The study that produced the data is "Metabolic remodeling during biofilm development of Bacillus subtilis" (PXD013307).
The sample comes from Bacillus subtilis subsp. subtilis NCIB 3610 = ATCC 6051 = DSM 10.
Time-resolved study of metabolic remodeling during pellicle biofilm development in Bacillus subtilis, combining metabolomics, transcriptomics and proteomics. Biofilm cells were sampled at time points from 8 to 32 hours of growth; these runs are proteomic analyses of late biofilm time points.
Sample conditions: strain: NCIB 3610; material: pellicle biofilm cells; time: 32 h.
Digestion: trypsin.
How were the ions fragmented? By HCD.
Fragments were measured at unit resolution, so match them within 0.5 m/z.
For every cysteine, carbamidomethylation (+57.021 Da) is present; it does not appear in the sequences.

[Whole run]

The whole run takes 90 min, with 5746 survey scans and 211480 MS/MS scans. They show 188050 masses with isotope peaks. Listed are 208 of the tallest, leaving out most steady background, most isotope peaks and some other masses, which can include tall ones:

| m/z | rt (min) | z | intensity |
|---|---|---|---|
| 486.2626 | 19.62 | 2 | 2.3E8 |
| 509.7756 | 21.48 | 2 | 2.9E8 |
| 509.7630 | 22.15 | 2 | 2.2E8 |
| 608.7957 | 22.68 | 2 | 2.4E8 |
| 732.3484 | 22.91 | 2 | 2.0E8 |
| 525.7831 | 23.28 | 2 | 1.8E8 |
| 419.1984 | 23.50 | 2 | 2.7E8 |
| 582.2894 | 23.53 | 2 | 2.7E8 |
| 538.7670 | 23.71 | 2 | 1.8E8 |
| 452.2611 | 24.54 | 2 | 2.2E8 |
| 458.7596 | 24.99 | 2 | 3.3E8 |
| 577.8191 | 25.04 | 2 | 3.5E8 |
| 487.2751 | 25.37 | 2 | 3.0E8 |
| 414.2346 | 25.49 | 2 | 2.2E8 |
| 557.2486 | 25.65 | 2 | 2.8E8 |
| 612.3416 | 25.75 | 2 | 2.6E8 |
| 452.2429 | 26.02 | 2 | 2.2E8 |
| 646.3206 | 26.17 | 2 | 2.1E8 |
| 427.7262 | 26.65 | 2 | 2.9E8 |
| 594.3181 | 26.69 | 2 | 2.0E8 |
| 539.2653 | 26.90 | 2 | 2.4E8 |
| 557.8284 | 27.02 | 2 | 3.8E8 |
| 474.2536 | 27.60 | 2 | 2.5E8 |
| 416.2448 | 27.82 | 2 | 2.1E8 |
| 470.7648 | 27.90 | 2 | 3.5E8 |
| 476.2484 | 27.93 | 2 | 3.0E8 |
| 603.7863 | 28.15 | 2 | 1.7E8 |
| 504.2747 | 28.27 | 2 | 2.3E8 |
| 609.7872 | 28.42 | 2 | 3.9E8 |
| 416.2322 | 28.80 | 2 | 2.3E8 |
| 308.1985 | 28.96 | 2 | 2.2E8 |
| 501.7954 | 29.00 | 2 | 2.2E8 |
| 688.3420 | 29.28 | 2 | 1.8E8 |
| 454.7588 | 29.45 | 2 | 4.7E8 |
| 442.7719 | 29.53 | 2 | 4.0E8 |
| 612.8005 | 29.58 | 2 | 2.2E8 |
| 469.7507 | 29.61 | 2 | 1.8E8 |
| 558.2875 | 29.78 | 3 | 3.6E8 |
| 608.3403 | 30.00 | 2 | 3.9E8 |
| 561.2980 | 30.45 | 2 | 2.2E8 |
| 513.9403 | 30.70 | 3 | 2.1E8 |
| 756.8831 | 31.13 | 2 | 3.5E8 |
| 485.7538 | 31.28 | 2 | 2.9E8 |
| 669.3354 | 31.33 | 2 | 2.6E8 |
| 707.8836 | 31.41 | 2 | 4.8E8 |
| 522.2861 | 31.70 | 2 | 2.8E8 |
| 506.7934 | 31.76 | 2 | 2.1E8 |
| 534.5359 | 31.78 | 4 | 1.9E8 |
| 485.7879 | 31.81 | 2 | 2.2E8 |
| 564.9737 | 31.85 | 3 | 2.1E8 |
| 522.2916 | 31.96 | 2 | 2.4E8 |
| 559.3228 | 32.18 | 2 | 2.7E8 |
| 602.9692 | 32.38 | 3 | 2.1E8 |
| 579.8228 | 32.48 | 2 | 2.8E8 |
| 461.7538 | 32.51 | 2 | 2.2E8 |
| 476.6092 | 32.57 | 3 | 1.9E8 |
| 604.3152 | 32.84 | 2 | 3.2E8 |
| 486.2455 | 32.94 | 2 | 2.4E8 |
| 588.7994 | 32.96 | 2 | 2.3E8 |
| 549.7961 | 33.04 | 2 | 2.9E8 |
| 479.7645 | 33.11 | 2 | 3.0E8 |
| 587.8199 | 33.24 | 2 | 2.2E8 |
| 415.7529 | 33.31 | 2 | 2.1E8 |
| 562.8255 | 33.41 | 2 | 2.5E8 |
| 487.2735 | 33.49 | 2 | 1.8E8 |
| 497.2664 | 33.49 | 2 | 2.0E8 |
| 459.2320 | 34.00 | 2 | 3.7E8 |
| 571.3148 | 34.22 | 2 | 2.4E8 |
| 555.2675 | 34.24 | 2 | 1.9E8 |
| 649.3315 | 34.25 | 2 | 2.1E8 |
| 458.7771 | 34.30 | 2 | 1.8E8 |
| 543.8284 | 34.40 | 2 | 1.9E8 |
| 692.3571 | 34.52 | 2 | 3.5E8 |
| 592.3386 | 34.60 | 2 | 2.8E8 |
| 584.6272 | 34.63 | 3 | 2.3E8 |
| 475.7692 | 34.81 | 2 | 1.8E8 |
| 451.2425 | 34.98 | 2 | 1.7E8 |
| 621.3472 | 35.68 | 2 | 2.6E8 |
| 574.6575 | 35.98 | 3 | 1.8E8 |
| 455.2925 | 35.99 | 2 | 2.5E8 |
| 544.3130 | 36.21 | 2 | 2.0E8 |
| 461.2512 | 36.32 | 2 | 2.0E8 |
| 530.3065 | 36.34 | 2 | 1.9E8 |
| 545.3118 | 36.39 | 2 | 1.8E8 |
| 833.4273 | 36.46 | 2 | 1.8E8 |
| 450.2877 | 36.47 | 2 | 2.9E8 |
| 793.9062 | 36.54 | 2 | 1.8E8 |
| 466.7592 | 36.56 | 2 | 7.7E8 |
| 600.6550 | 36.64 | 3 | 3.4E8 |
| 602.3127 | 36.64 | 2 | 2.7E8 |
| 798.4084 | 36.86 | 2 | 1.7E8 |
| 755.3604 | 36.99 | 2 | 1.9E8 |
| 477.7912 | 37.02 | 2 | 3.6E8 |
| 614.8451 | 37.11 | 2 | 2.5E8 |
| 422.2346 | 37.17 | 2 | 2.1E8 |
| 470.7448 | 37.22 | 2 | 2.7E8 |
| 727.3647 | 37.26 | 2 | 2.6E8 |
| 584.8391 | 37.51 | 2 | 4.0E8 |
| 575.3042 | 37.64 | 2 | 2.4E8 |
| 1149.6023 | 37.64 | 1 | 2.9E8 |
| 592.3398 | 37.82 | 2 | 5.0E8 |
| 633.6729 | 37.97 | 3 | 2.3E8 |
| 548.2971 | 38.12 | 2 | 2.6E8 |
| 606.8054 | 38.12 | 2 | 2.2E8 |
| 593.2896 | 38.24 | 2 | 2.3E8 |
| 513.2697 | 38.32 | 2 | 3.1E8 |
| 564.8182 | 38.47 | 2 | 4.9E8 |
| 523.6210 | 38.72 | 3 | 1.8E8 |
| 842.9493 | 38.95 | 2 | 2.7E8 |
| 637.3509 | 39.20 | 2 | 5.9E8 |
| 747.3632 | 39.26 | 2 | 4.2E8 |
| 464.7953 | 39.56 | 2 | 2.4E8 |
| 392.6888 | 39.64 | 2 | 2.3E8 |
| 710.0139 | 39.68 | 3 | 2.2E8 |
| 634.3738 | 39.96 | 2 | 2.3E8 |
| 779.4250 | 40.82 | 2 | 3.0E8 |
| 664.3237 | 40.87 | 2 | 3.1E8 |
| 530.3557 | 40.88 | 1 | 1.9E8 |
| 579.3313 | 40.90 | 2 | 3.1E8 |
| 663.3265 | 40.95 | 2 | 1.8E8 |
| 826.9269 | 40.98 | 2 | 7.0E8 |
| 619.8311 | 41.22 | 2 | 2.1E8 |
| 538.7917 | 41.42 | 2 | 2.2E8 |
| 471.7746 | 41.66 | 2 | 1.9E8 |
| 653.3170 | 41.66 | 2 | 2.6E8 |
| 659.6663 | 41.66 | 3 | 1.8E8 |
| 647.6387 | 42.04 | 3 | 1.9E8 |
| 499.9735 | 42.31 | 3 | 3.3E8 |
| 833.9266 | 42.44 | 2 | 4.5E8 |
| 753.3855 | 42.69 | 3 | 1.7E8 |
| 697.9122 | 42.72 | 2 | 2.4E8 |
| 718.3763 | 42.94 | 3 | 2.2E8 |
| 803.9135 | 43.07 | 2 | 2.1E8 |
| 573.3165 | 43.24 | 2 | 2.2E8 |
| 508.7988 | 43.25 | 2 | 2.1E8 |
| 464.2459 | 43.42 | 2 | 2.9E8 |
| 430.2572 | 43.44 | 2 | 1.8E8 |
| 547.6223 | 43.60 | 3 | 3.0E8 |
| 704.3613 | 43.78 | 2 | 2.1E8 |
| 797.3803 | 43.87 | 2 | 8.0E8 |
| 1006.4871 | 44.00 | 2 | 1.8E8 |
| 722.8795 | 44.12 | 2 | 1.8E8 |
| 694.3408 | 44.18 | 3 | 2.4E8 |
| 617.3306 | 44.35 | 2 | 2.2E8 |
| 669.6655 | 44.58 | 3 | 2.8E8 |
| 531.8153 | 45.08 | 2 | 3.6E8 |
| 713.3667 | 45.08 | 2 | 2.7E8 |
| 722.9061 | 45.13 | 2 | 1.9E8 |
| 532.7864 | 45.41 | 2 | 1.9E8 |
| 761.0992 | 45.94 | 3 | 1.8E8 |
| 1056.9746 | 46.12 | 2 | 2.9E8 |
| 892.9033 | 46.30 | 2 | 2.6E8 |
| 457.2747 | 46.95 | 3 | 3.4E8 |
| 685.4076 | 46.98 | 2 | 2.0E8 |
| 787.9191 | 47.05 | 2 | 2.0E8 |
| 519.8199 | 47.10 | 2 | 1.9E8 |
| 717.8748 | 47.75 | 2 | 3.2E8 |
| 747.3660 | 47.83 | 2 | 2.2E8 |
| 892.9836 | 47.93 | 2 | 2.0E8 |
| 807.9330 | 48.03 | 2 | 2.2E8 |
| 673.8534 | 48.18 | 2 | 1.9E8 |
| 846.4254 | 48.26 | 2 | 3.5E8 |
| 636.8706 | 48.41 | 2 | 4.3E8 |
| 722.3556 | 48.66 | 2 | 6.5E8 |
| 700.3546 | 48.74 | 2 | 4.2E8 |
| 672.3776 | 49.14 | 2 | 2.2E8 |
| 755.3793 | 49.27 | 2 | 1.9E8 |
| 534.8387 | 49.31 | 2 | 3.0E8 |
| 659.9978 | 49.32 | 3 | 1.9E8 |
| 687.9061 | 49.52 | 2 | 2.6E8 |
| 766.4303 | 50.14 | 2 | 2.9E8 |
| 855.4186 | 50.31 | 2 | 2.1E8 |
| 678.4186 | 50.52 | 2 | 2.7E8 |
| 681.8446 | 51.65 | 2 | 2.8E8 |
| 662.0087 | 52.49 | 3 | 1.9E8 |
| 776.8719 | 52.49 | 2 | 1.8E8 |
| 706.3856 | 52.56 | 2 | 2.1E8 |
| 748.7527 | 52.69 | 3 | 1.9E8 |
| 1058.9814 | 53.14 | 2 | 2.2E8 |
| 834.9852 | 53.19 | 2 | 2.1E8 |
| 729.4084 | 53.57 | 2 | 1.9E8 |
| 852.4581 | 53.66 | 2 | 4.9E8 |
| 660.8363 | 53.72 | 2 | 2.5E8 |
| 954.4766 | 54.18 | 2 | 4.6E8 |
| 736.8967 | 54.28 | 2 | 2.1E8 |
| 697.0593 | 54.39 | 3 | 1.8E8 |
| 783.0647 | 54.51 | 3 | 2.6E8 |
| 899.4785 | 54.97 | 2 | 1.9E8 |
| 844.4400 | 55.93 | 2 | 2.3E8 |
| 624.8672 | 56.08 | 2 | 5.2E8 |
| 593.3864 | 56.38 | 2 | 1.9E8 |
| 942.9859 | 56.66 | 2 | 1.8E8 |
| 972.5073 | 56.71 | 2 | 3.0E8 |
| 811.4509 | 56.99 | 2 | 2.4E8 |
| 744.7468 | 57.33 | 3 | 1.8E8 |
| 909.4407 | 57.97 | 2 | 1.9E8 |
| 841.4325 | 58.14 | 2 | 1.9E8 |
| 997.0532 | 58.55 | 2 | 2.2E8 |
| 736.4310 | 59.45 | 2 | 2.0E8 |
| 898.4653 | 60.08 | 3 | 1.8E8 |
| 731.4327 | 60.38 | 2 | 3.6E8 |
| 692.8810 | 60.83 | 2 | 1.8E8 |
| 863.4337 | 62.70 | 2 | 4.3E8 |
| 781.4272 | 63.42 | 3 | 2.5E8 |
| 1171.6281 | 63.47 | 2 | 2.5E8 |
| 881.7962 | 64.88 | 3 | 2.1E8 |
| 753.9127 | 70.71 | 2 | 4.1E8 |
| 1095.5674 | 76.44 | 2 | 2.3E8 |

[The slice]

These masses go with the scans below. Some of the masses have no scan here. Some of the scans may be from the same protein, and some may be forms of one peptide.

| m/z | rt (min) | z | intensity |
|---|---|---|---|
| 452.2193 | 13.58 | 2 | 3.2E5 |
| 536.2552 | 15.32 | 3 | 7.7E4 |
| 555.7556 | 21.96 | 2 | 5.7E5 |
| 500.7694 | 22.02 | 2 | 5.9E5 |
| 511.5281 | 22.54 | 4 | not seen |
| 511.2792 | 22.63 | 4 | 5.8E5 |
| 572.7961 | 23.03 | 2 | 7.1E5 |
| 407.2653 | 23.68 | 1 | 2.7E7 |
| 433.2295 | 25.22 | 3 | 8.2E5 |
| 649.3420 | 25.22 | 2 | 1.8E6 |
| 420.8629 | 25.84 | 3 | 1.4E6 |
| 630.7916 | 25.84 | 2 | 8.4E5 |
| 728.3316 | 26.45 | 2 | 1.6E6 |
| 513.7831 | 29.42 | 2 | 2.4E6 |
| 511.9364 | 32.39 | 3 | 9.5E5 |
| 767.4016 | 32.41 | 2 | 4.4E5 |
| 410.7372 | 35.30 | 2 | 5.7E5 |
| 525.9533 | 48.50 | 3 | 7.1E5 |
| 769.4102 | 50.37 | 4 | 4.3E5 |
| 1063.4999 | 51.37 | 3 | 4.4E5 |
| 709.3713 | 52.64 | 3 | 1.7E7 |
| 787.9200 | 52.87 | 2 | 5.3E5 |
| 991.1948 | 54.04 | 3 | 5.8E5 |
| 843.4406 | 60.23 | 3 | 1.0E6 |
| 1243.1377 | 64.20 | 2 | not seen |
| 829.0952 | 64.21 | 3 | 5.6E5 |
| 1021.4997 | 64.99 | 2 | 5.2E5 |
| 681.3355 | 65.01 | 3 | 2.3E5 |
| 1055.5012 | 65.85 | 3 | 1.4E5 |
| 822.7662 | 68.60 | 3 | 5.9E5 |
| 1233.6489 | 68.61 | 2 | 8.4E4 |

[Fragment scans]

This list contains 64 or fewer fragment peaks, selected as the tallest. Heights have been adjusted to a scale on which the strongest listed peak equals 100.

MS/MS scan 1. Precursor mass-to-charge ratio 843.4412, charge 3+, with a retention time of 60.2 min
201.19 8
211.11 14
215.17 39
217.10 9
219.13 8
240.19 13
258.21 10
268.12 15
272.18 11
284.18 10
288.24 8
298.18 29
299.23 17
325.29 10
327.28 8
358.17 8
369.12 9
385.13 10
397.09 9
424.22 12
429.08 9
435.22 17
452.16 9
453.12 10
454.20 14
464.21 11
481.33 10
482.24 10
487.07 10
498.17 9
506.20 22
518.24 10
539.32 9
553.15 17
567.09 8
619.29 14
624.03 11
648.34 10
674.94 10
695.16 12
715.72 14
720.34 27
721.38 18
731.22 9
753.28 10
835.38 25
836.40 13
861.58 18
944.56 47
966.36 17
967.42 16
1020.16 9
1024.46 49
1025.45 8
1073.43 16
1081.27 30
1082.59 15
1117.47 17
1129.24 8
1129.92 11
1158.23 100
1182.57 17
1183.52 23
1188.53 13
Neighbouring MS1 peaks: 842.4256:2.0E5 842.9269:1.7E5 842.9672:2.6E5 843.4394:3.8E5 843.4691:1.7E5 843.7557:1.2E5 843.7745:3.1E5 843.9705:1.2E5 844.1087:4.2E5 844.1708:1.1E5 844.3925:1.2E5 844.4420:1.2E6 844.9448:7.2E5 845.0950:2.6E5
Possible identities:
- TLGPIGGVIHCAGLTDMDTLAFIR - high, 99%
Fragment matches: {"215.17": "b2", "272.18": "b3", "288.24": "y2", "369.12": "b4", "435.22": "y3", "454.20": "a5", "464.21": "b5-H2O", "482.24": "b5", "506.20": "y4", "539.32": "b6", "619.29": "y5", "648.34": "y11²⁺", "720.34": "y6", "835.38": "y7", "836.40": "y7 iso1", "966.36": "y8", "1024.46": "y19²⁺", "1129.24": "y21²⁺", "1182.57": "y10"}

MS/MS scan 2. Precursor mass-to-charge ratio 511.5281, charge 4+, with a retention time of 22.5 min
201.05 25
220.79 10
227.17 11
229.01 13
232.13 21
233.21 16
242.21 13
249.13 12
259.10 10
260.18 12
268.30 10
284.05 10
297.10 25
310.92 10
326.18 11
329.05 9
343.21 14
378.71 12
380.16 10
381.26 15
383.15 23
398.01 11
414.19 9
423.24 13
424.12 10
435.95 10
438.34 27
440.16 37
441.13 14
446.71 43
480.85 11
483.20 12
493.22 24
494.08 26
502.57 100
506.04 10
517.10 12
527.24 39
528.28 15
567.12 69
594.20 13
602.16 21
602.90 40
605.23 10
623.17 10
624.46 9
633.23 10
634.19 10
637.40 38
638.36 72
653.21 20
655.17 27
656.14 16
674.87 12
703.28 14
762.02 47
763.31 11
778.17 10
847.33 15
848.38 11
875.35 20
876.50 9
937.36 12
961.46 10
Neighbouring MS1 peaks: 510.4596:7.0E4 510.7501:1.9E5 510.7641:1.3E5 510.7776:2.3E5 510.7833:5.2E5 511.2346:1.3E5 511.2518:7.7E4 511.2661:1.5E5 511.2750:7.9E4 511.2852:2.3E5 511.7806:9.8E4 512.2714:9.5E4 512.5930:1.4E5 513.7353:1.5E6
Possible identities:
- RKPHEGGLQEAALQSPPAR isolated at M+1 - medium, 80%
- RKPHEGGLQ[Deamidated]EAALQSPPAR - very low, 15%
The 1 Da shift has two readings: isotope or deamidation.
Fragment matches under the best match: {"229.01": "y2-NH3", "260.18": "b4²⁺", "343.21": "y3", "438.34": "b8²⁺", "440.16": "y4", "441.13": "y4 iso1", "502.57": "b9²⁺", "527.24": "y5", "528.28": "y5 iso1", "567.12": "b10²⁺", "602.16": "b11²⁺", "655.17": "y6", "762.02": "y15²⁺ or b7", "875.35": "b8", "876.50": "b8 iso1"}

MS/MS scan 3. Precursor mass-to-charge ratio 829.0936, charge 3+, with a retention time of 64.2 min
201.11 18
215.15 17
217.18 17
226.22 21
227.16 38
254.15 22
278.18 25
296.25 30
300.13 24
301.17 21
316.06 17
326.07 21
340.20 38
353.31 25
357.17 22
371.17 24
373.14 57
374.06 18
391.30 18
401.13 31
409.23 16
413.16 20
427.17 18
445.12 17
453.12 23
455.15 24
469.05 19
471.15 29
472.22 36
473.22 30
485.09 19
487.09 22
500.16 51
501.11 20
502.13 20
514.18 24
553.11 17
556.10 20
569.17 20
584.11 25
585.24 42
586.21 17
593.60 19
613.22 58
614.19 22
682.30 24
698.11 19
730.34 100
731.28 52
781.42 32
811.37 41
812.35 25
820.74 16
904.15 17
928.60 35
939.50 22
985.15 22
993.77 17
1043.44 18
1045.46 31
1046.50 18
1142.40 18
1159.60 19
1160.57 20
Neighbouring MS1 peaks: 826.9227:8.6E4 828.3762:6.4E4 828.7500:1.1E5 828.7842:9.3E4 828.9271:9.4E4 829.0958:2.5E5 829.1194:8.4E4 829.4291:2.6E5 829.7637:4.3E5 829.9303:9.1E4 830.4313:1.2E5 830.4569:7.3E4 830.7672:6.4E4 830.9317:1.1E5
Possible identities:
- FGPVVLPAMANQTNWEPELLMK - fairly high, 90%
Fragment matches: {"278.18": "y2", "373.14": "y3-H2O", "374.06": "y3-H2O iso1", "391.30": "y3 or b8²⁺", "401.13": "b4", "472.22": "a5", "500.16": "b5", "501.11": "b5 iso1", "613.22": "b12²⁺ or b6", "730.34": "y6", "731.28": "y6 iso1", "781.42": "b8", "993.77": "y17²⁺", "1043.44": "y18²⁺", "1045.46": "y8", "1046.50": "y8 iso1", "1159.60": "y9"}

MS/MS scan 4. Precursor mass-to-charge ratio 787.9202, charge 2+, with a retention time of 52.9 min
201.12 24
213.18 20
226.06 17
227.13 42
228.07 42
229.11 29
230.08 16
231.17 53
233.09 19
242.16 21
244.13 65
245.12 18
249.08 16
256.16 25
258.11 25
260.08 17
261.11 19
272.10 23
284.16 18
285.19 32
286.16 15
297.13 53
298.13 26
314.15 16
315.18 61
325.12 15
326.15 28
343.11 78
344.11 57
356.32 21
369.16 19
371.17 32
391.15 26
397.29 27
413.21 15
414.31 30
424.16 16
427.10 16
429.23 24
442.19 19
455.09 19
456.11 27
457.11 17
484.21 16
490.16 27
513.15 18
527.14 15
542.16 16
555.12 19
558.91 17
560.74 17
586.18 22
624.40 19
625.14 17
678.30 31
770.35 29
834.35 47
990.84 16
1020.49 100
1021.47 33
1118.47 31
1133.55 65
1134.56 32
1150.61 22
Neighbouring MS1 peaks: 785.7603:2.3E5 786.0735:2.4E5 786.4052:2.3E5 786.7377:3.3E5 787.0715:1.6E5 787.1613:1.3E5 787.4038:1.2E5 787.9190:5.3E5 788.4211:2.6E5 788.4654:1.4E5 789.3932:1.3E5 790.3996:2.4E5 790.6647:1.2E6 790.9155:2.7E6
Possible identities:
- ADGVVLGEGVGMVMLK - high, 99%
Fragment matches: {"226.06": "b3-H2O", "242.16": "y2-H2O", "244.13": "b3", "260.08": "y2", "325.12": "b4-H2O", "343.11": "b4", "391.15": "y3", "424.16": "b5-H2O", "442.19": "b5", "490.16": "y4", "555.12": "b6", "678.30": "y6", "770.35": "a9", "834.35": "y8", "1020.49": "y10", "1021.47": "y10 iso1", "1133.55": "y11", "1134.56": "y11 iso1"}

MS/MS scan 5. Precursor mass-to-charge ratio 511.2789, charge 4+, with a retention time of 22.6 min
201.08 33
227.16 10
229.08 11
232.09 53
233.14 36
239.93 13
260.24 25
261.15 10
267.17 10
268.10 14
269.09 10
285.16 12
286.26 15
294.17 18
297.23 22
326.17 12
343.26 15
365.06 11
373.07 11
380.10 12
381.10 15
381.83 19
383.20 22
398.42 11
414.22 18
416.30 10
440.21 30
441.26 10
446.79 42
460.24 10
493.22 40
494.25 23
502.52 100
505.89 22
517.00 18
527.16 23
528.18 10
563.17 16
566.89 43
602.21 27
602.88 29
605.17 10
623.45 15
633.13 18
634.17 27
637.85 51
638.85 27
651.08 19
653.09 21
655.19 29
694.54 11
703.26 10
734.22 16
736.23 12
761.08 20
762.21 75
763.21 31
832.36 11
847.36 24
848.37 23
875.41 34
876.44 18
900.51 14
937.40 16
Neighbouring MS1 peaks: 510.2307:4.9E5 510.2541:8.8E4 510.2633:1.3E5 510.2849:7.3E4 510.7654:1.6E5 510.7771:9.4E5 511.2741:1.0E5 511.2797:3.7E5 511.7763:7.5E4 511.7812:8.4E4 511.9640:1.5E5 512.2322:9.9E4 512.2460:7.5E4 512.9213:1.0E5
Possible identities:
- RKPHEGGLQEAALQSPPAR - high, 99%
Fragment matches: {"260.24": "b4²⁺", "267.17": "b2-H2O", "268.10": "b2-NH3", "285.16": "b2", "343.26": "y3", "381.83": "b7²⁺", "440.21": "y4", "441.26": "y4 iso1", "493.22": "b9-H2O²⁺", "502.52": "b9²⁺", "527.16": "y5", "528.18": "y5 iso1", "566.89": "b10²⁺", "602.21": "b11²⁺", "637.85": "b12²⁺", "655.19": "y6", "694.54": "b13²⁺", "762.21": "b7 or y15²⁺", "875.41": "b8", "876.44": "b8 iso1"}

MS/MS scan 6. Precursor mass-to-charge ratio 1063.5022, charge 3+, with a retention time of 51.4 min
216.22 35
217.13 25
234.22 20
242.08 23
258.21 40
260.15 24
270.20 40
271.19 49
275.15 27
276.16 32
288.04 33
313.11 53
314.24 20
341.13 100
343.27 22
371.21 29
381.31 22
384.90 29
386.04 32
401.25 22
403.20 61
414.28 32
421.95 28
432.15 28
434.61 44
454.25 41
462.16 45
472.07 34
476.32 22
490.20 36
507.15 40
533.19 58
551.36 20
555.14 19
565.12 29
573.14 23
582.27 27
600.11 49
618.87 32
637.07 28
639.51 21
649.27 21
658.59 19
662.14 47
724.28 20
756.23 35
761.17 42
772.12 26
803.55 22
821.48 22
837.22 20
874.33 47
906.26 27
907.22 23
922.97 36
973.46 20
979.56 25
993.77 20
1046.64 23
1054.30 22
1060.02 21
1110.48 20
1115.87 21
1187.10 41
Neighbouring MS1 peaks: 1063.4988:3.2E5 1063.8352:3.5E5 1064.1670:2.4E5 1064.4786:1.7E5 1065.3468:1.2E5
Possible identities:
- WTDSQPTAAINCFADGGTNAHVIVEAWEK - high, 99%
Fragment matches: {"260.15": "a2", "276.16": "y2", "288.04": "b2", "381.31": "y6²⁺", "403.20": "b3", "462.16": "y3", "472.07": "b4-H2O", "490.20": "b4", "533.19": "y4", "662.14": "y5", "756.23": "y14²⁺", "761.17": "y6", "874.33": "y7", "973.46": "y8", "1110.48": "y9", "1115.87": "y20²⁺", "1187.10": "y22²⁺"}

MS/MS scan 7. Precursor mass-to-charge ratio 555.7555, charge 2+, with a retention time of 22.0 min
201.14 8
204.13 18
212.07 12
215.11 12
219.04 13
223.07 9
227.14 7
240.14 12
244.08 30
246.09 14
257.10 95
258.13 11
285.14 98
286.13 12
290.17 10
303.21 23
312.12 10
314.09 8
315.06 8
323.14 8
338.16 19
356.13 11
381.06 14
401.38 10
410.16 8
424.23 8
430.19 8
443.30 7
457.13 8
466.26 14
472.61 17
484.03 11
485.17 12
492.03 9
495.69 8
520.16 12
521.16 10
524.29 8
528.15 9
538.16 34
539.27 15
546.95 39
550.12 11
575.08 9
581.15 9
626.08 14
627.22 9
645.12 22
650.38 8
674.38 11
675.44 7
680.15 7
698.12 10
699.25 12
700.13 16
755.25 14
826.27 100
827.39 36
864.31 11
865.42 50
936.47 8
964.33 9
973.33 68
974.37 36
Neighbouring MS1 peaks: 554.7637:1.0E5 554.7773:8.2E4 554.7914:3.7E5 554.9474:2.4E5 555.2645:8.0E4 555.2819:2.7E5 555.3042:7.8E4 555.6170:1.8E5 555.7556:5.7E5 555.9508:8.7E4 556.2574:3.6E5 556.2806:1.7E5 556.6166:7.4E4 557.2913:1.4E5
Possible identities:
- HFAECYGVK - high, 99%
Fragment matches: {"246.09": "y2", "257.10": "a2", "285.14": "b2", "303.21": "y3", "338.16": "b3-H2O", "356.13": "b3", "424.23": "b7-H2O²⁺", "457.13": "a4", "466.26": "y4", "485.17": "b4", "546.95": "precursor-H2O²⁺", "626.08": "y5", "645.12": "b5", "755.25": "y6", "826.27": "y7", "827.39": "y7 iso1", "865.42": "b7", "964.33": "b8", "973.33": "y8", "974.37": "y8 iso1"}

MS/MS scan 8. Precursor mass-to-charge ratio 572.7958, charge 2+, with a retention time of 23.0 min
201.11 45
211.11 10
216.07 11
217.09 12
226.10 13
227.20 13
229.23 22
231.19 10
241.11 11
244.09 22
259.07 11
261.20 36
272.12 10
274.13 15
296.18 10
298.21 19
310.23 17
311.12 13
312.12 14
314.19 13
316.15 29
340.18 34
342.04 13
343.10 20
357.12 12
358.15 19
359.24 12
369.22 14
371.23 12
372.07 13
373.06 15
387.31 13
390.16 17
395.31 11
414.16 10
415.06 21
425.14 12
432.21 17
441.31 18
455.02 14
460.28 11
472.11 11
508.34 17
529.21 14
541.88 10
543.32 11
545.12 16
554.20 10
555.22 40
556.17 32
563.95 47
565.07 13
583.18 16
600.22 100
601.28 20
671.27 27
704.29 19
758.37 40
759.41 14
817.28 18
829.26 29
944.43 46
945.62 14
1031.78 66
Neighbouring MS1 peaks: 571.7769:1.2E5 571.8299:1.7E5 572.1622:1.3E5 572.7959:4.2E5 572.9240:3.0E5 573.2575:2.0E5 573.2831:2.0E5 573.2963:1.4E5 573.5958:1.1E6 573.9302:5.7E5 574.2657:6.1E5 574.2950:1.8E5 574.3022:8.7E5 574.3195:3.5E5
Possible identities:
- ISDASAPLENK - high, 99%
Fragment matches: {"201.11": "b2", "244.09": "y2-NH3", "261.20": "y2", "316.15": "b3", "369.22": "b4-H2O", "390.16": "y3", "563.95": "precursor-H2O²⁺", "600.22": "y5", "601.28": "y5 iso1", "671.27": "y6", "758.37": "y7", "759.41": "y7 iso1", "944.43": "y9", "945.62": "y9 iso1"}

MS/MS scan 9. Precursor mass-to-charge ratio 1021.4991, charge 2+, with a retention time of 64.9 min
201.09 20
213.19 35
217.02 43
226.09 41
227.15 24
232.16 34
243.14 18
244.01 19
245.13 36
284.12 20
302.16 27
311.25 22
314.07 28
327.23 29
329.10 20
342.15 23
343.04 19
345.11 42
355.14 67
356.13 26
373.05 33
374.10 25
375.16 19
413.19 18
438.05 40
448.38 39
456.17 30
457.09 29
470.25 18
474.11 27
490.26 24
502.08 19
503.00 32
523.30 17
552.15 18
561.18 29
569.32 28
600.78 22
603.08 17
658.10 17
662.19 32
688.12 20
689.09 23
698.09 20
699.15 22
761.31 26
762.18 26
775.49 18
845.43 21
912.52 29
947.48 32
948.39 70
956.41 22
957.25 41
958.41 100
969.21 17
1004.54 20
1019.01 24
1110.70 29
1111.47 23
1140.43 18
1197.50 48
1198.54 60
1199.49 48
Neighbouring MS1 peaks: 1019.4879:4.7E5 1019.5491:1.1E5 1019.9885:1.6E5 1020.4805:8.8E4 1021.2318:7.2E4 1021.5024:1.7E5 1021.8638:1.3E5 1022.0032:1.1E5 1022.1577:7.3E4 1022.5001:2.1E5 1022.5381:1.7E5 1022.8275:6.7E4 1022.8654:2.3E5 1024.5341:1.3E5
Possible identities:
- FPGAETLESYWSLLSEGR - high, 99%
Fragment matches: {"217.02": "a2", "232.16": "y2", "245.13": "b2", "284.12": "b3-H2O", "302.16": "b3", "355.14": "b4-H2O", "373.05": "b4", "448.38": "y4", "474.11": "a5", "502.08": "b5", "561.18": "y5", "603.08": "b6", "761.31": "y7", "845.43": "b8", "947.48": "y8", "948.39": "y17²⁺", "1110.70": "y9", "1197.50": "y10"}

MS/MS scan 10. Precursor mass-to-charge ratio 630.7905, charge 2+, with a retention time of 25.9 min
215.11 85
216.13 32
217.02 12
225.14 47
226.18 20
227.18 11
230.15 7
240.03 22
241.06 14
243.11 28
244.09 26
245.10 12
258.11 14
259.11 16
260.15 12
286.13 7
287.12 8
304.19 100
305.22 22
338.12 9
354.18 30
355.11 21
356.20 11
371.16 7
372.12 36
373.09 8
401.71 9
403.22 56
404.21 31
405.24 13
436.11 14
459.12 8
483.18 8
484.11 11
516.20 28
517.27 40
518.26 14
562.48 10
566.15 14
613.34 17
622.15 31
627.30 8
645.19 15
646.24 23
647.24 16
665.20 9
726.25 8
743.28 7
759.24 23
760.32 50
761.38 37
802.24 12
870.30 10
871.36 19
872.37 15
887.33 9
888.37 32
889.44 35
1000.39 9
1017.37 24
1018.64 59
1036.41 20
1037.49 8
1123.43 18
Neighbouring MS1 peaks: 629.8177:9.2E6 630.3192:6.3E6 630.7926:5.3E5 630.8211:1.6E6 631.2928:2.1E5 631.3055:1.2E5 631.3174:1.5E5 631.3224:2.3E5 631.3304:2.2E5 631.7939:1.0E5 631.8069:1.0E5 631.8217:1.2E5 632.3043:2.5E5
Possible identities:
- HSSFHVFDER - medium, 75%
- HSFSHVFDER - very low, 25%
The order of two neighbouring residues is in doubt.
Fragment matches under the best match: {"225.14": "b2", "286.13": "y2-H2O", "287.12": "y2-NH3", "304.19": "y2", "401.71": "y6²⁺", "459.12": "b4", "562.48": "y9²⁺", "566.15": "y4", "622.15": "precursor-H2O²⁺", "665.20": "y5", "802.24": "y6", "1036.41": "y8", "1037.49": "y8 iso1", "1123.43": "y9"}

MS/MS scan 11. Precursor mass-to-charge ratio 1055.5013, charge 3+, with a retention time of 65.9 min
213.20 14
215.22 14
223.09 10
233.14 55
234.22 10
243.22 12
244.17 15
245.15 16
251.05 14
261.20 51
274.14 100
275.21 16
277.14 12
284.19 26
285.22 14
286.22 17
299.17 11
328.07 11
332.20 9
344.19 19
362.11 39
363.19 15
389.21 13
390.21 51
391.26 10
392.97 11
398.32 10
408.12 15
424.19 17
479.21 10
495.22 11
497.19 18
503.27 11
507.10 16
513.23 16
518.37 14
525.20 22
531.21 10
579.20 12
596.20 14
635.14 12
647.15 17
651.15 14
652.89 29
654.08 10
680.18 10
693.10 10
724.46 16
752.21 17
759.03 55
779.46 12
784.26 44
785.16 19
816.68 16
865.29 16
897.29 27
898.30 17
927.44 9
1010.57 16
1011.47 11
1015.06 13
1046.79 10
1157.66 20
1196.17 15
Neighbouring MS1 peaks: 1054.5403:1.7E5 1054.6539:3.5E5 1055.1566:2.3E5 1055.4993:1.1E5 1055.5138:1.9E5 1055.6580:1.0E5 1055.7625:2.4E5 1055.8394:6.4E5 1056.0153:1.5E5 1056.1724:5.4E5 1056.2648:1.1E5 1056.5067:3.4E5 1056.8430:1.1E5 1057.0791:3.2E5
Possible identities:
- TPYYAGVIDGVSYFDPDFFLLHEEDVR - high, 99%
Fragment matches: {"274.14": "y2", "362.11": "b3", "389.21": "y3", "507.10": "b4-H2O", "525.20": "b4", "596.20": "b5", "635.14": "b6-H2O", "647.15": "y5", "752.21": "b7", "759.03": "y12²⁺", "784.26": "y6", "785.16": "y6 iso1", "865.29": "b8", "897.29": "y7", "898.30": "y7 iso1", "1010.57": "y8", "1011.47": "y8 iso1", "1015.06": "y16²⁺", "1157.66": "y9"}

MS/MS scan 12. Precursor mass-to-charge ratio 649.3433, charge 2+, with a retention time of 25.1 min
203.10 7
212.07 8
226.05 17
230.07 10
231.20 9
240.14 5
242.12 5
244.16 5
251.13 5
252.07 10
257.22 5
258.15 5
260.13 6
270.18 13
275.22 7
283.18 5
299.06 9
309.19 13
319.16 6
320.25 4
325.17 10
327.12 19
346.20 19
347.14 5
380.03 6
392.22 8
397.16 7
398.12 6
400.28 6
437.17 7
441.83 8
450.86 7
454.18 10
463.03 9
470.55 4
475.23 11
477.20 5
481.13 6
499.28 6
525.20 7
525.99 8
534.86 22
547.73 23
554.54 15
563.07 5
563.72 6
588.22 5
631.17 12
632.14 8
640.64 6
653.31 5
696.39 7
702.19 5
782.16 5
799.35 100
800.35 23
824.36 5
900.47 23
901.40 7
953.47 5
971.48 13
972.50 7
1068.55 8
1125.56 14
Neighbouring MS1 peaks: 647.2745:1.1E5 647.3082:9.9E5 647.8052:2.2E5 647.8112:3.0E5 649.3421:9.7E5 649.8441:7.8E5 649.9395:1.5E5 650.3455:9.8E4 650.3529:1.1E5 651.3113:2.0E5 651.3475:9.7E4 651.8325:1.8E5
Possible identities:
- TAGPATPNLEAQK - high, 99%
Fragment matches: {"212.07": "b3-H2O", "230.07": "b3", "257.22": "y2-H2O", "275.22": "y2", "299.06": "a4", "309.19": "b4-H2O", "327.12": "b4", "346.20": "y3", "400.28": "y7²⁺", "441.83": "y8-H2O²⁺", "450.86": "y8²⁺", "475.23": "y4", "481.13": "b6-H2O", "499.28": "b6", "525.99": "y10-H2O²⁺", "534.86": "y10²⁺", "588.22": "y5", "799.35": "y7", "800.35": "y7 iso1", "900.47": "y8", "901.40": "y8 iso1", "953.47": "y9-H2O", "971.48": "y9", "972.50": "y9 iso1", "1068.55": "y10", "1125.56": "y11"}

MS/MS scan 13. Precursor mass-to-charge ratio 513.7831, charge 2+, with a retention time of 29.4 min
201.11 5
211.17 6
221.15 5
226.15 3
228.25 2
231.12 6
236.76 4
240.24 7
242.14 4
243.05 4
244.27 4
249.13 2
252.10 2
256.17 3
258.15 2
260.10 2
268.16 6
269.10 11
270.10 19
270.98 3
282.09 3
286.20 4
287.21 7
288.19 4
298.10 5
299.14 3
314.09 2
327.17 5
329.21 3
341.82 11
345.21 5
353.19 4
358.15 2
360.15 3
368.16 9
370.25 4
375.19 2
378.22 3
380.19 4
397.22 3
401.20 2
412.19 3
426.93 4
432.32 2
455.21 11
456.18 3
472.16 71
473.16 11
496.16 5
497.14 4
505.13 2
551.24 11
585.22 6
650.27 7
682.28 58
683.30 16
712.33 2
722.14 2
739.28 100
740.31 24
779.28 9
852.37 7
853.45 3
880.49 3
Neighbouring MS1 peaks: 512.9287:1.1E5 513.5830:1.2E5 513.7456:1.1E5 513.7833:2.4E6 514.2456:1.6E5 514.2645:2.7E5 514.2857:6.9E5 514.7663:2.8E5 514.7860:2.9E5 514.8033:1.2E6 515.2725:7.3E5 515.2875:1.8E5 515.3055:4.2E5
Possible identities:
- SSIGPIPAER - high, 99%
Fragment matches: {"260.10": "a3", "270.10": "b3-H2O", "327.17": "b4-H2O", "341.82": "y6²⁺", "345.21": "b4", "375.19": "y3", "455.21": "y4-NH3", "456.18": "y4-NH3 iso1", "472.16": "y4", "473.16": "y4 iso1", "585.22": "y5", "682.28": "y6", "683.30": "y6 iso1", "739.28": "y7", "740.31": "y7 iso1"}

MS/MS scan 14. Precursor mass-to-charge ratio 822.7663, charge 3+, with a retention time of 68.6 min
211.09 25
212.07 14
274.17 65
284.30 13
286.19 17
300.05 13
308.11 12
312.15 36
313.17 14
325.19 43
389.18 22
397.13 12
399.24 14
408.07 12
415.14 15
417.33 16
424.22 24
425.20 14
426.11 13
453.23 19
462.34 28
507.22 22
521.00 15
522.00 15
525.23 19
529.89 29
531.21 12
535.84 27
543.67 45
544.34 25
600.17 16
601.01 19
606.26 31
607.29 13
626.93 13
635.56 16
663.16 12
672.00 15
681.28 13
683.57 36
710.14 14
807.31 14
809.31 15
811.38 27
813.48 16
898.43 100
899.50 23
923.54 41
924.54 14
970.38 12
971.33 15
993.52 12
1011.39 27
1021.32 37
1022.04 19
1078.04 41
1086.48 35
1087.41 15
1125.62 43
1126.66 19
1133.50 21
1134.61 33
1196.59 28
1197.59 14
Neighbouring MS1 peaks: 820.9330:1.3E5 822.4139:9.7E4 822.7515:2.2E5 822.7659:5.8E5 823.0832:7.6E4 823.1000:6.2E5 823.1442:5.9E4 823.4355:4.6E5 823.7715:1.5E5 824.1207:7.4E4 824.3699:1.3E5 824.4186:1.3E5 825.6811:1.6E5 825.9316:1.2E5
Possible identities:
- NPIVTVGQNYLAANLSQFFDVR - high, 99%
Fragment matches: {"274.17": "y2", "308.11": "b3-NH3", "325.19": "b3", "389.18": "y3", "424.22": "b4", "525.23": "b5", "606.26": "b6-H2O", "626.93": "b12-H2O²⁺", "681.28": "b7", "811.38": "y6", "898.43": "y7", "899.50": "y7 iso1", "923.54": "b9", "924.54": "b9 iso1", "971.33": "y17²⁺", "993.52": "y8-H2O", "1011.39": "y8", "1022.04": "y18²⁺", "1086.48": "b10", "1087.41": "b10 iso1", "1125.62": "y9", "1126.66": "y9 iso1", "1196.59": "y10", "1197.59": "y10 iso1"}

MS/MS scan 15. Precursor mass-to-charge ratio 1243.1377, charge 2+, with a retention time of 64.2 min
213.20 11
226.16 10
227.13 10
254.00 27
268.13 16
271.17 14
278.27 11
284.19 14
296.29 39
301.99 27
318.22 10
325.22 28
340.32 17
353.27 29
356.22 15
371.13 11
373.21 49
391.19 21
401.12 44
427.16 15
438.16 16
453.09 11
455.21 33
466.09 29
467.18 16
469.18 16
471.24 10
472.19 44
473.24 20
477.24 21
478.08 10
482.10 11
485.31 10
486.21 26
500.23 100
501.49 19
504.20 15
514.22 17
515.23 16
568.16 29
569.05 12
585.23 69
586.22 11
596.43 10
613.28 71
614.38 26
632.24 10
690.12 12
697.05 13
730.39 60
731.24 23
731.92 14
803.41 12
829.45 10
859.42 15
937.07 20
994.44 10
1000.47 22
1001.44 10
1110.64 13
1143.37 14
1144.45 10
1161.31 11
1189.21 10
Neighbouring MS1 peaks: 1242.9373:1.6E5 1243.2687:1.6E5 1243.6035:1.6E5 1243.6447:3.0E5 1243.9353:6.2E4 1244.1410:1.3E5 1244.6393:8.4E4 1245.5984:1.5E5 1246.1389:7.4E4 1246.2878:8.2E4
Same neutral mass as scan 3, at another charge and at about the same time. Shared peaks include scan 3's b4, b5 and y6.
Possible identities:
- FGPVVLPAMANQTNWEPELLMK - fairly high, 90%
Fragment matches: {"301.99": "b3", "373.21": "y3-H2O or a4", "391.19": "y3", "401.12": "b4", "472.19": "a5", "486.21": "y4-H2O", "500.23": "b5", "504.20": "y4", "585.23": "a6", "613.28": "b6", "614.38": "b6 iso1", "730.39": "y6", "731.24": "y6 iso1", "859.42": "y7", "937.07": "y16²⁺"}

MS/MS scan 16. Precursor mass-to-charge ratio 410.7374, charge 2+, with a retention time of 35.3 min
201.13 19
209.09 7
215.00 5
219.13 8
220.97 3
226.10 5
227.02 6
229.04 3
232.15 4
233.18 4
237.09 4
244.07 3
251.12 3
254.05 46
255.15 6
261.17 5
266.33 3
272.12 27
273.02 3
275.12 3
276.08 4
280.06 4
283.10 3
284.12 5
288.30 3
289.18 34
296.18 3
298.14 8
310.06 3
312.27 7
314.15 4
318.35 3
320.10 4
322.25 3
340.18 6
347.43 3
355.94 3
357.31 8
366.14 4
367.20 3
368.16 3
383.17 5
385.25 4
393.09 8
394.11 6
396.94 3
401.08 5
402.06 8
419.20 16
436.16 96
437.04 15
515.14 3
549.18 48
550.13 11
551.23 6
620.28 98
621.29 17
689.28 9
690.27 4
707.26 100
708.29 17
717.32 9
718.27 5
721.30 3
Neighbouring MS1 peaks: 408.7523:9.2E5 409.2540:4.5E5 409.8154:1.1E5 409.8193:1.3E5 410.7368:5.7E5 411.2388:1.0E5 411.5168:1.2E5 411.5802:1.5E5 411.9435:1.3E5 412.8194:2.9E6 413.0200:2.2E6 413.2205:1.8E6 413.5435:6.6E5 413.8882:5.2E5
Possible identities:
- LSALFGGR - high, 99%
Fragment matches: {"201.13": "b2", "232.15": "y2", "244.07": "a3", "254.05": "b3-H2O", "272.12": "b3", "289.18": "y3", "385.25": "b4", "419.20": "y4-NH3", "436.16": "y4", "437.04": "y4 iso1", "549.18": "y5", "550.13": "y5 iso1", "620.28": "y6", "621.29": "y6 iso1", "689.28": "y7-H2O", "707.26": "y7", "708.29": "y7 iso1"}

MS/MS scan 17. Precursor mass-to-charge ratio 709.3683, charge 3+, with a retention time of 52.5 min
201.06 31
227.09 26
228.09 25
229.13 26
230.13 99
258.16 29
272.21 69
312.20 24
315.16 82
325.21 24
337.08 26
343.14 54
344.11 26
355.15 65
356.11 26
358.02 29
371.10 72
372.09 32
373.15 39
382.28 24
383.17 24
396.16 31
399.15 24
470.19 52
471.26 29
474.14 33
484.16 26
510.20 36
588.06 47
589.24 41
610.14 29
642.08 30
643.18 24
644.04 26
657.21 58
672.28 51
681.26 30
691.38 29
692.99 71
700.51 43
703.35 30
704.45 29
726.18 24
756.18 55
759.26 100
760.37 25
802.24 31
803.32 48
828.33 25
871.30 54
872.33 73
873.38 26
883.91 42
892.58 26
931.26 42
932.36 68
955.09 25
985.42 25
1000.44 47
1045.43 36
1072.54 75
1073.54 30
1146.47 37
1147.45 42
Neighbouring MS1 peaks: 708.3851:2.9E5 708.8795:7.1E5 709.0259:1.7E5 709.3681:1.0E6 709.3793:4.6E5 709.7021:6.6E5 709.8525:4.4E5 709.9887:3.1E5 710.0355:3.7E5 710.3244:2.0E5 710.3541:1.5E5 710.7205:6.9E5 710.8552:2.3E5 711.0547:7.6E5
Possible identities:
- GGDIQSAIVGGVSLLSSDASHR - high, 99%
Fragment matches: {"230.13": "b3", "312.20": "y2", "325.21": "b4-H2O", "343.14": "b4", "399.15": "y3", "470.19": "y4", "672.28": "y6", "692.99": "y14²⁺", "703.35": "precursor-H2O³⁺", "759.26": "y7", "760.37": "y7 iso1", "828.33": "y17²⁺", "872.33": "y8", "873.38": "y8 iso1", "892.58": "y18²⁺", "985.42": "y9", "1072.54": "y10", "1073.54": "y10 iso1"}

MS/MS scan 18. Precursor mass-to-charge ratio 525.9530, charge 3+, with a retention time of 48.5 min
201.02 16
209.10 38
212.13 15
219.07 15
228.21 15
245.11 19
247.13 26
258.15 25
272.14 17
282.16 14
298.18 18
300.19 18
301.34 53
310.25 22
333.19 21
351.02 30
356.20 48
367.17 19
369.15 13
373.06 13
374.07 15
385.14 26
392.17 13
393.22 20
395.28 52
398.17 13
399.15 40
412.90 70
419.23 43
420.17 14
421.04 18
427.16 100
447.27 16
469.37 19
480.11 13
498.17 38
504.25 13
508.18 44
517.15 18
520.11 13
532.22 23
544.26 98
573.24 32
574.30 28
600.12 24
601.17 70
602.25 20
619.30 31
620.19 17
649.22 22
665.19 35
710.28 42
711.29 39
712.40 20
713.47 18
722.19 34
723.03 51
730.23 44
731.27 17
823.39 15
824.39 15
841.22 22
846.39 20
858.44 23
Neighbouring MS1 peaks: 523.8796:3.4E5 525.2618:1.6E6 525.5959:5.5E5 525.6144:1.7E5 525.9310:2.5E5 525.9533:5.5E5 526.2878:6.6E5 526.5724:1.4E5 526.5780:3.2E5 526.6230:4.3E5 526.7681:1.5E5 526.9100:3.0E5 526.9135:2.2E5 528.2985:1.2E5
Possible identities:
- HAPIISVQWPNWK - high, 99%
Fragment matches: {"209.10": "b2", "301.34": "b6-H2O²⁺", "310.25": "b6²⁺", "333.19": "y2", "419.23": "b4", "420.17": "b4 iso1", "447.27": "y3", "520.11": "precursor-H2O³⁺", "532.22": "b5", "544.26": "y4", "619.30": "b6", "620.19": "b6 iso1", "730.23": "y5", "731.27": "y5 iso1", "846.39": "b8", "858.44": "y6"}

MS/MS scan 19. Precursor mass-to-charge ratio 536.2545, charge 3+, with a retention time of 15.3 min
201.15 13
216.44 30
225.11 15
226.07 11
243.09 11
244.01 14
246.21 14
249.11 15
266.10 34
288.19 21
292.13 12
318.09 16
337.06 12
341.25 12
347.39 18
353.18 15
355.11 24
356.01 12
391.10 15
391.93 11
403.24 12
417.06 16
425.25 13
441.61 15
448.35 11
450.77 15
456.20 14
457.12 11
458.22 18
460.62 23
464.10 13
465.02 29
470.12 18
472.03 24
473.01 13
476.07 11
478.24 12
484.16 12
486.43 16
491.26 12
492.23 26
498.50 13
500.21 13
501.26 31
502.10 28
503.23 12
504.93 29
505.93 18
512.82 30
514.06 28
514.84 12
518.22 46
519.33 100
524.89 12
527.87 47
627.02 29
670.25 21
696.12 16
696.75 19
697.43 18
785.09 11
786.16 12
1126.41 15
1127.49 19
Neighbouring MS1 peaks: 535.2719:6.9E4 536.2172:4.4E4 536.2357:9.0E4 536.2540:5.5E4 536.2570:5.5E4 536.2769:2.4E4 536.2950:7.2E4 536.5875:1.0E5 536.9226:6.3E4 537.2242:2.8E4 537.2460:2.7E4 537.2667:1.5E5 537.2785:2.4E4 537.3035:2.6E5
Possible identities:
- SQHKPDEDSLDHAK - high, 99%
Fragment matches: {"347.39": "b6²⁺", "353.18": "b3", "355.11": "y3", "464.10": "b4-NH3 or b12³⁺", "470.12": "y4", "501.26": "y13-H2O³⁺", "512.82": "b9²⁺", "627.02": "b11²⁺", "670.25": "y6", "696.75": "y12²⁺", "1126.41": "y10"}

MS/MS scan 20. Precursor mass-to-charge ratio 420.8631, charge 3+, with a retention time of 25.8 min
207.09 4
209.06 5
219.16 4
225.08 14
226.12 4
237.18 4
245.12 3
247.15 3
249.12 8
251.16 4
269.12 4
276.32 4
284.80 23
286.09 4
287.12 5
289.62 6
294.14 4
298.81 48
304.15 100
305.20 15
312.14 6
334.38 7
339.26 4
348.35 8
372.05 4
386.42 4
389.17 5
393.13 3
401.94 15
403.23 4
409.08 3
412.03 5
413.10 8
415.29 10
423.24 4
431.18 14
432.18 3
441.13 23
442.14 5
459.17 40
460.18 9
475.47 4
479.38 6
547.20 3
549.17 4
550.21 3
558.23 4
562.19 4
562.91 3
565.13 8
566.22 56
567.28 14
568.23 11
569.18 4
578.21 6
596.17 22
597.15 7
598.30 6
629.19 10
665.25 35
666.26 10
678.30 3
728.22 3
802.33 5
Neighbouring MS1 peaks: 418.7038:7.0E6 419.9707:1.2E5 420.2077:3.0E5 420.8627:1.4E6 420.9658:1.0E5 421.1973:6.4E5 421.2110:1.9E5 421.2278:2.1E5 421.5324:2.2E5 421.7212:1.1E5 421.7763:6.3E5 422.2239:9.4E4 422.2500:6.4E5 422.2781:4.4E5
Possible identities:
- HSSFHVFDER - high, 99%
Fragment matches: {"207.09": "b2-H2O", "225.08": "b2", "286.09": "y2-H2O", "287.12": "y2-NH3", "298.81": "b5²⁺", "304.15": "y2", "312.14": "b3", "401.94": "y6²⁺", "431.18": "a4", "441.13": "b4-H2O", "442.14": "b4-H2O iso1", "459.17": "b4", "460.18": "b4 iso1", "549.17": "y4-NH3", "562.19": "y9²⁺", "566.22": "y4", "567.28": "y4 iso1", "596.17": "b5", "597.15": "b5 iso1", "665.25": "y5", "666.26": "y5 iso1", "802.33": "y6"}

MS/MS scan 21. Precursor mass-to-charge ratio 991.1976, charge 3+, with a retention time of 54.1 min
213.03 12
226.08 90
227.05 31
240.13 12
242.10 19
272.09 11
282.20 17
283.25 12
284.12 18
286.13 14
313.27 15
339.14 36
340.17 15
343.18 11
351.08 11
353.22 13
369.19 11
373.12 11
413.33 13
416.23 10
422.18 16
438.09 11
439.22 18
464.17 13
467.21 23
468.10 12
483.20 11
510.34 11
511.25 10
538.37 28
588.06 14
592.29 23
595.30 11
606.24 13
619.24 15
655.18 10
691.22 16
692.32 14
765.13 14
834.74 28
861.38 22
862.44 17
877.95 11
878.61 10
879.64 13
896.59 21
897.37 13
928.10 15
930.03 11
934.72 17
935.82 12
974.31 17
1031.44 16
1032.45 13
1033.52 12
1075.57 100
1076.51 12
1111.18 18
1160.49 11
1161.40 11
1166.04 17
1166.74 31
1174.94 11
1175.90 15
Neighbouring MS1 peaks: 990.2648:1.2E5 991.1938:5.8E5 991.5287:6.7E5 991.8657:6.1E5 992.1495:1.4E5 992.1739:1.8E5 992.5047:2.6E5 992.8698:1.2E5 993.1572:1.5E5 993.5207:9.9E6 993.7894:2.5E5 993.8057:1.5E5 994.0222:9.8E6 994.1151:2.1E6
Possible identities:
- ALTPQIQAPAILSPDSHAEGIAVVGLSCR - fairly high, 90%
Fragment matches: {"286.13": "b3", "422.18": "y3", "592.29": "y5", "606.24": "b6-H2O", "691.22": "y6", "861.38": "y8", "877.95": "y17²⁺", "934.72": "y18²⁺", "974.31": "y9", "1031.44": "y10", "1032.45": "y10 iso1", "1160.49": "y11"}

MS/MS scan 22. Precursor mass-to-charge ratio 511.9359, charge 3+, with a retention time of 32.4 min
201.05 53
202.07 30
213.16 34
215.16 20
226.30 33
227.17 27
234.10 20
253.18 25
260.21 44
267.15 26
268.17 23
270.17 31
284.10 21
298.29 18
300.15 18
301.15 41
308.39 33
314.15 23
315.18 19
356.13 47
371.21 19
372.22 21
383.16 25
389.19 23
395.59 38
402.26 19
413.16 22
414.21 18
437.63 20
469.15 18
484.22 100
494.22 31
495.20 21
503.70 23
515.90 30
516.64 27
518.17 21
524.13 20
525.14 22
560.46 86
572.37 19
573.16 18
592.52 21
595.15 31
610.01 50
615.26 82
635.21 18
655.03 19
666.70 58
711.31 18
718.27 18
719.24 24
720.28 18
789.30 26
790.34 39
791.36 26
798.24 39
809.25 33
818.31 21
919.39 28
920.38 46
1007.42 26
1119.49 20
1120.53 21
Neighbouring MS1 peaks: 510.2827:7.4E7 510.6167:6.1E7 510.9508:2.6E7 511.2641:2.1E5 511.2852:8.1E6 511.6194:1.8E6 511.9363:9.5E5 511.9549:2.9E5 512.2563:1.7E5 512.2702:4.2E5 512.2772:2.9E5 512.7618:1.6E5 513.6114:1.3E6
Possible identities:
- LLYHAGYTPEEIK - high, 99%
Fragment matches: {"260.21": "y2", "308.39": "y5²⁺", "371.21": "y3-H2O", "372.22": "b3-H2O or y3-NH3", "389.19": "y3", "469.15": "y8²⁺", "518.17": "y4", "615.26": "y5", "711.31": "y12²⁺", "818.31": "b7", "919.39": "b8", "1007.42": "y9"}

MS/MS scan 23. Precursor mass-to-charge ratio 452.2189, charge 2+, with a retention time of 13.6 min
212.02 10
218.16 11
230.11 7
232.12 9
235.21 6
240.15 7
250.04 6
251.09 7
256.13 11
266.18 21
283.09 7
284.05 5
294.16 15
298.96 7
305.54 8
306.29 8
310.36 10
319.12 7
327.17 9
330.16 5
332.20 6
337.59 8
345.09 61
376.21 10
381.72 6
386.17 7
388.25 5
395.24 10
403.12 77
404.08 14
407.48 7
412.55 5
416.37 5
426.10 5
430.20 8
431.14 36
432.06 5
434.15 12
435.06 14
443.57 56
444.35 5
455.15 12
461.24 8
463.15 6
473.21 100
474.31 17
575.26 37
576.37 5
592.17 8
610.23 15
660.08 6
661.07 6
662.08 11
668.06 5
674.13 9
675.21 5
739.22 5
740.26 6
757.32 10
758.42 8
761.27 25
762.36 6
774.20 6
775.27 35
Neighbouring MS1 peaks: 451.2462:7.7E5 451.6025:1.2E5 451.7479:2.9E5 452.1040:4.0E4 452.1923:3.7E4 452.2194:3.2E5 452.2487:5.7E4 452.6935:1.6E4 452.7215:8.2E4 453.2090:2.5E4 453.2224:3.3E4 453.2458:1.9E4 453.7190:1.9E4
Possible identities:
- AASVNNDGR - high, 98%
Fragment matches: {"212.02": "b3-H2O", "230.11": "b3", "232.12": "y2", "330.16": "y3-NH3", "426.10": "b5-NH3", "443.57": "precursor-H2O²⁺", "461.24": "y4", "575.26": "y5", "576.37": "y5 iso1", "674.13": "y6", "761.27": "y7", "762.36": "y7 iso1"}

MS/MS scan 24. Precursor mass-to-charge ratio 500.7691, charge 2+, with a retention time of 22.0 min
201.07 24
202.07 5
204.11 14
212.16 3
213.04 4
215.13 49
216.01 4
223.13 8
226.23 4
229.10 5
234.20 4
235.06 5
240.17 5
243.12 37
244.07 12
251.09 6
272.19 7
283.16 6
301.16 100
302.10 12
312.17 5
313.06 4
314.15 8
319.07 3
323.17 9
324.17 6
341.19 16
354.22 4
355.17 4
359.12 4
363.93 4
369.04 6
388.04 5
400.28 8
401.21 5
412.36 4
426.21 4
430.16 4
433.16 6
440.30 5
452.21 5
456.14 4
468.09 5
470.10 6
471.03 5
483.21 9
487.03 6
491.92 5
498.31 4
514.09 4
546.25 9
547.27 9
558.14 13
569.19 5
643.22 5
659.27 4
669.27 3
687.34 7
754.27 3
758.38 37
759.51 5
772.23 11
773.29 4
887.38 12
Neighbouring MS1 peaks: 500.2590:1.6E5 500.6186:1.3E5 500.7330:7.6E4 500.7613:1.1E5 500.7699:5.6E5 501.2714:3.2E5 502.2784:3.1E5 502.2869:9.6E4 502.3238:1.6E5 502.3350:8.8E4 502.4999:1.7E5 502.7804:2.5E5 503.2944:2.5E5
Possible identities:
- IEAEASVPGK - high, 99%
Fragment matches: {"204.11": "y2", "215.13": "a2", "243.12": "b2", "283.16": "y3-H2O", "301.16": "y3", "314.15": "b3", "400.28": "y4", "558.14": "y6", "687.34": "y7", "758.38": "y8", "759.51": "y8 iso1", "887.38": "y9"}

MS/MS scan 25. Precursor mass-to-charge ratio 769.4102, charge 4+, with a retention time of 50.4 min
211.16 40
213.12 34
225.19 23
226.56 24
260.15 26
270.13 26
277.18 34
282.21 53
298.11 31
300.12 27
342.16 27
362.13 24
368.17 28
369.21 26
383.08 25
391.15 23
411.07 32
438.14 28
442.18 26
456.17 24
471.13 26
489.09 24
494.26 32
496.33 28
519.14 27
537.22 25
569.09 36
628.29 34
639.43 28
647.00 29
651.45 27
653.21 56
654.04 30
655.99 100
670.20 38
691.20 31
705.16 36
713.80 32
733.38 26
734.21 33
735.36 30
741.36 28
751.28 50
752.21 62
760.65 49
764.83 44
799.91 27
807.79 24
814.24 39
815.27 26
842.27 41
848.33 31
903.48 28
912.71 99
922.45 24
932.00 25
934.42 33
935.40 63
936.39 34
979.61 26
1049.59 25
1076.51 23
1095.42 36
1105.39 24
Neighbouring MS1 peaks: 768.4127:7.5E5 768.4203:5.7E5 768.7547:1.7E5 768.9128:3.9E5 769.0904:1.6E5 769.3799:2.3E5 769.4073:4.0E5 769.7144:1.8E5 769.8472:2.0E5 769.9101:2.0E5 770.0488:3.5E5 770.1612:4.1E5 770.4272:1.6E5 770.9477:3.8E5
Possible identities:
- SGHSSPLSLGSIKPNIGHPLCAEGIASFIK - high, 99%
Fragment matches: {"260.15": "y2", "277.18": "b6²⁺", "282.21": "b3", "368.17": "y7²⁺ or b8-H2O²⁺", "438.14": "b5-H2O", "456.17": "b5", "494.26": "y4", "651.45": "y18³⁺", "764.83": "precursor-H2O⁴⁺", "799.91": "b24³⁺", "912.71": "y17²⁺", "932.00": "y27³⁺", "934.42": "b19²⁺", "935.40": "y9", "936.39": "y9 iso1", "1076.51": "y20²⁺", "1095.42": "y10", "1105.39": "y21²⁺ or b12-H2O"}

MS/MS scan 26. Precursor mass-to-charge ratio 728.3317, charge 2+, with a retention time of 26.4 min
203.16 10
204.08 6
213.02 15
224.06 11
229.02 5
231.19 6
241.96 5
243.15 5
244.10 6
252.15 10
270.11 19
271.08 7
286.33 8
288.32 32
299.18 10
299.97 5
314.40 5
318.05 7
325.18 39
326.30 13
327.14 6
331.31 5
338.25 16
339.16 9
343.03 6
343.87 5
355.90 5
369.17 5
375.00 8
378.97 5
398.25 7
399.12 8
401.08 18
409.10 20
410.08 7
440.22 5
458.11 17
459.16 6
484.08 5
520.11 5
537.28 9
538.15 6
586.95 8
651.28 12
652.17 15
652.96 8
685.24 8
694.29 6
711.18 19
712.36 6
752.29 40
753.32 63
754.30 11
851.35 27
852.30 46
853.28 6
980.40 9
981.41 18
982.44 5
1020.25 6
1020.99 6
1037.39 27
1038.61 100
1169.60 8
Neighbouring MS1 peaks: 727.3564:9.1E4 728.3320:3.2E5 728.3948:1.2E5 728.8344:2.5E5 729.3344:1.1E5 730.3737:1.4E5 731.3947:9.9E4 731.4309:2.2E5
Possible identities:
- ETGMGEVTNQAYR - high, 99%
Fragment matches: {"203.16": "a2", "213.02": "b2-H2O", "231.19": "b2", "270.11": "b3-H2O", "288.32": "b3", "338.25": "y2", "401.08": "b4-H2O", "409.10": "y3", "410.08": "y3 iso1", "458.11": "b5-H2O", "459.16": "b5-H2O iso1", "520.11": "y4-NH3", "537.28": "y4", "651.28": "y5", "752.29": "y6", "851.35": "y7", "980.40": "y8", "1037.39": "y9"}

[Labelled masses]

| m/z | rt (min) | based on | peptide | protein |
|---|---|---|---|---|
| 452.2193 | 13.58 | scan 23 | AASVNNDGR | pksJ |
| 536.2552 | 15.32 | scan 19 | SQHKPDEDSLDHAK | pksJ |
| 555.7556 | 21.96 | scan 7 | HFAECYGVK | pksJ |
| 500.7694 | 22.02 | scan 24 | IEAEASVPGK | pksJ |
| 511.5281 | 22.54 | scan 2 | RKPHEGGLQEAALQSPPAR isolated at M+1 (uncertain) | pksJ |
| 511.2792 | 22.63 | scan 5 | RKPHEGGLQEAALQSPPAR | pksJ |
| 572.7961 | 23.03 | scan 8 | ISDASAPLENK | pksJ |
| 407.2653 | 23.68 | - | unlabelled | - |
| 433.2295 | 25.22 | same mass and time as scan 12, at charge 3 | TAGPATPNLEAQK | pksJ |
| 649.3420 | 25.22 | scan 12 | TAGPATPNLEAQK | pksJ |
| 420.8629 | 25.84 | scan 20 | HSSFHVFDER | pksJ |
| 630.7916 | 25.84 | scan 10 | HSSFHVFDER (uncertain) | pksJ, if the peptide is right |
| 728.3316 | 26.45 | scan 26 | ETGMGEVTNQAYR | pksJ |
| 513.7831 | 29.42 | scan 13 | SSIGPIPAER | pksJ |
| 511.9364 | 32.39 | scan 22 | LLYHAGYTPEEIK | pksJ |
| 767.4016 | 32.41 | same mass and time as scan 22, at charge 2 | LLYHAGYTPEEIK | pksJ |
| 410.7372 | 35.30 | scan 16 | LSALFGGR | pksJ |
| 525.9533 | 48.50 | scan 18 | HAPIISVQWPNWK | pksJ |
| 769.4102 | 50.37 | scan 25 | SGHSSPLSLGSIKPNIGHPLCAEGIASFIK | pksJ |
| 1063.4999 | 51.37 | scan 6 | WTDSQPTAAINCFADGGTNAHVIVEAWEK | pksJ |
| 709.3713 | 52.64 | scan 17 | GGDIQSAIVGGVSLLSSDASHR | pksJ |
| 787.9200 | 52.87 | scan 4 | ADGVVLGEGVGMVMLK | pksJ |
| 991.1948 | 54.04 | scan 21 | ALTPQIQAPAILSPDSHAEGIAVVGLSCR | pksJ |
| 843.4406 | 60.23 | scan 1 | TLGPIGGVIHCAGLTDMDTLAFIR | pksJ |
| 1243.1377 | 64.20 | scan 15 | FGPVVLPAMANQTNWEPELLMK | pksJ |
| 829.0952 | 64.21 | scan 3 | FGPVVLPAMANQTNWEPELLMK | pksJ |
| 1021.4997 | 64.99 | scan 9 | FPGAETLESYWSLLSEGR | pksJ |
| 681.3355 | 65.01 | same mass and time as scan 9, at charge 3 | FPGAETLESYWSLLSEGR | pksJ |
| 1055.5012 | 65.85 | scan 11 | TPYYAGVIDGVSYFDPDFFLLHEEDVR | pksJ |
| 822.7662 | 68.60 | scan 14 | NPIVTVGQNYLAANLSQFFDVR | pksJ |
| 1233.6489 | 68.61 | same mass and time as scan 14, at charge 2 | NPIVTVGQNYLAANLSQFFDVR | pksJ |

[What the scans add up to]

- Scans 1, 2, 3, 4, 5, 6, 7, 8, 9, 11, 12, 13, 14, 15, 16, 17, 18, 19, 20, 21, 22, 23, 24, 25 and 26: 23 peptides of Polyketide synthase PksJ (pksJ, P40806). These scans cover residues 4190-4198, 4264-4287, 4356-4381, 4405-4426, 4428-4446, 4540-4568, 4571-4627, 4632-4658, 4674-4686, 4698-4733, 4759-4780, 4791-4816, 4834-4855, 4899-4928 and 4967-4995 of its 5043 residues. Scan 10 may belong here too.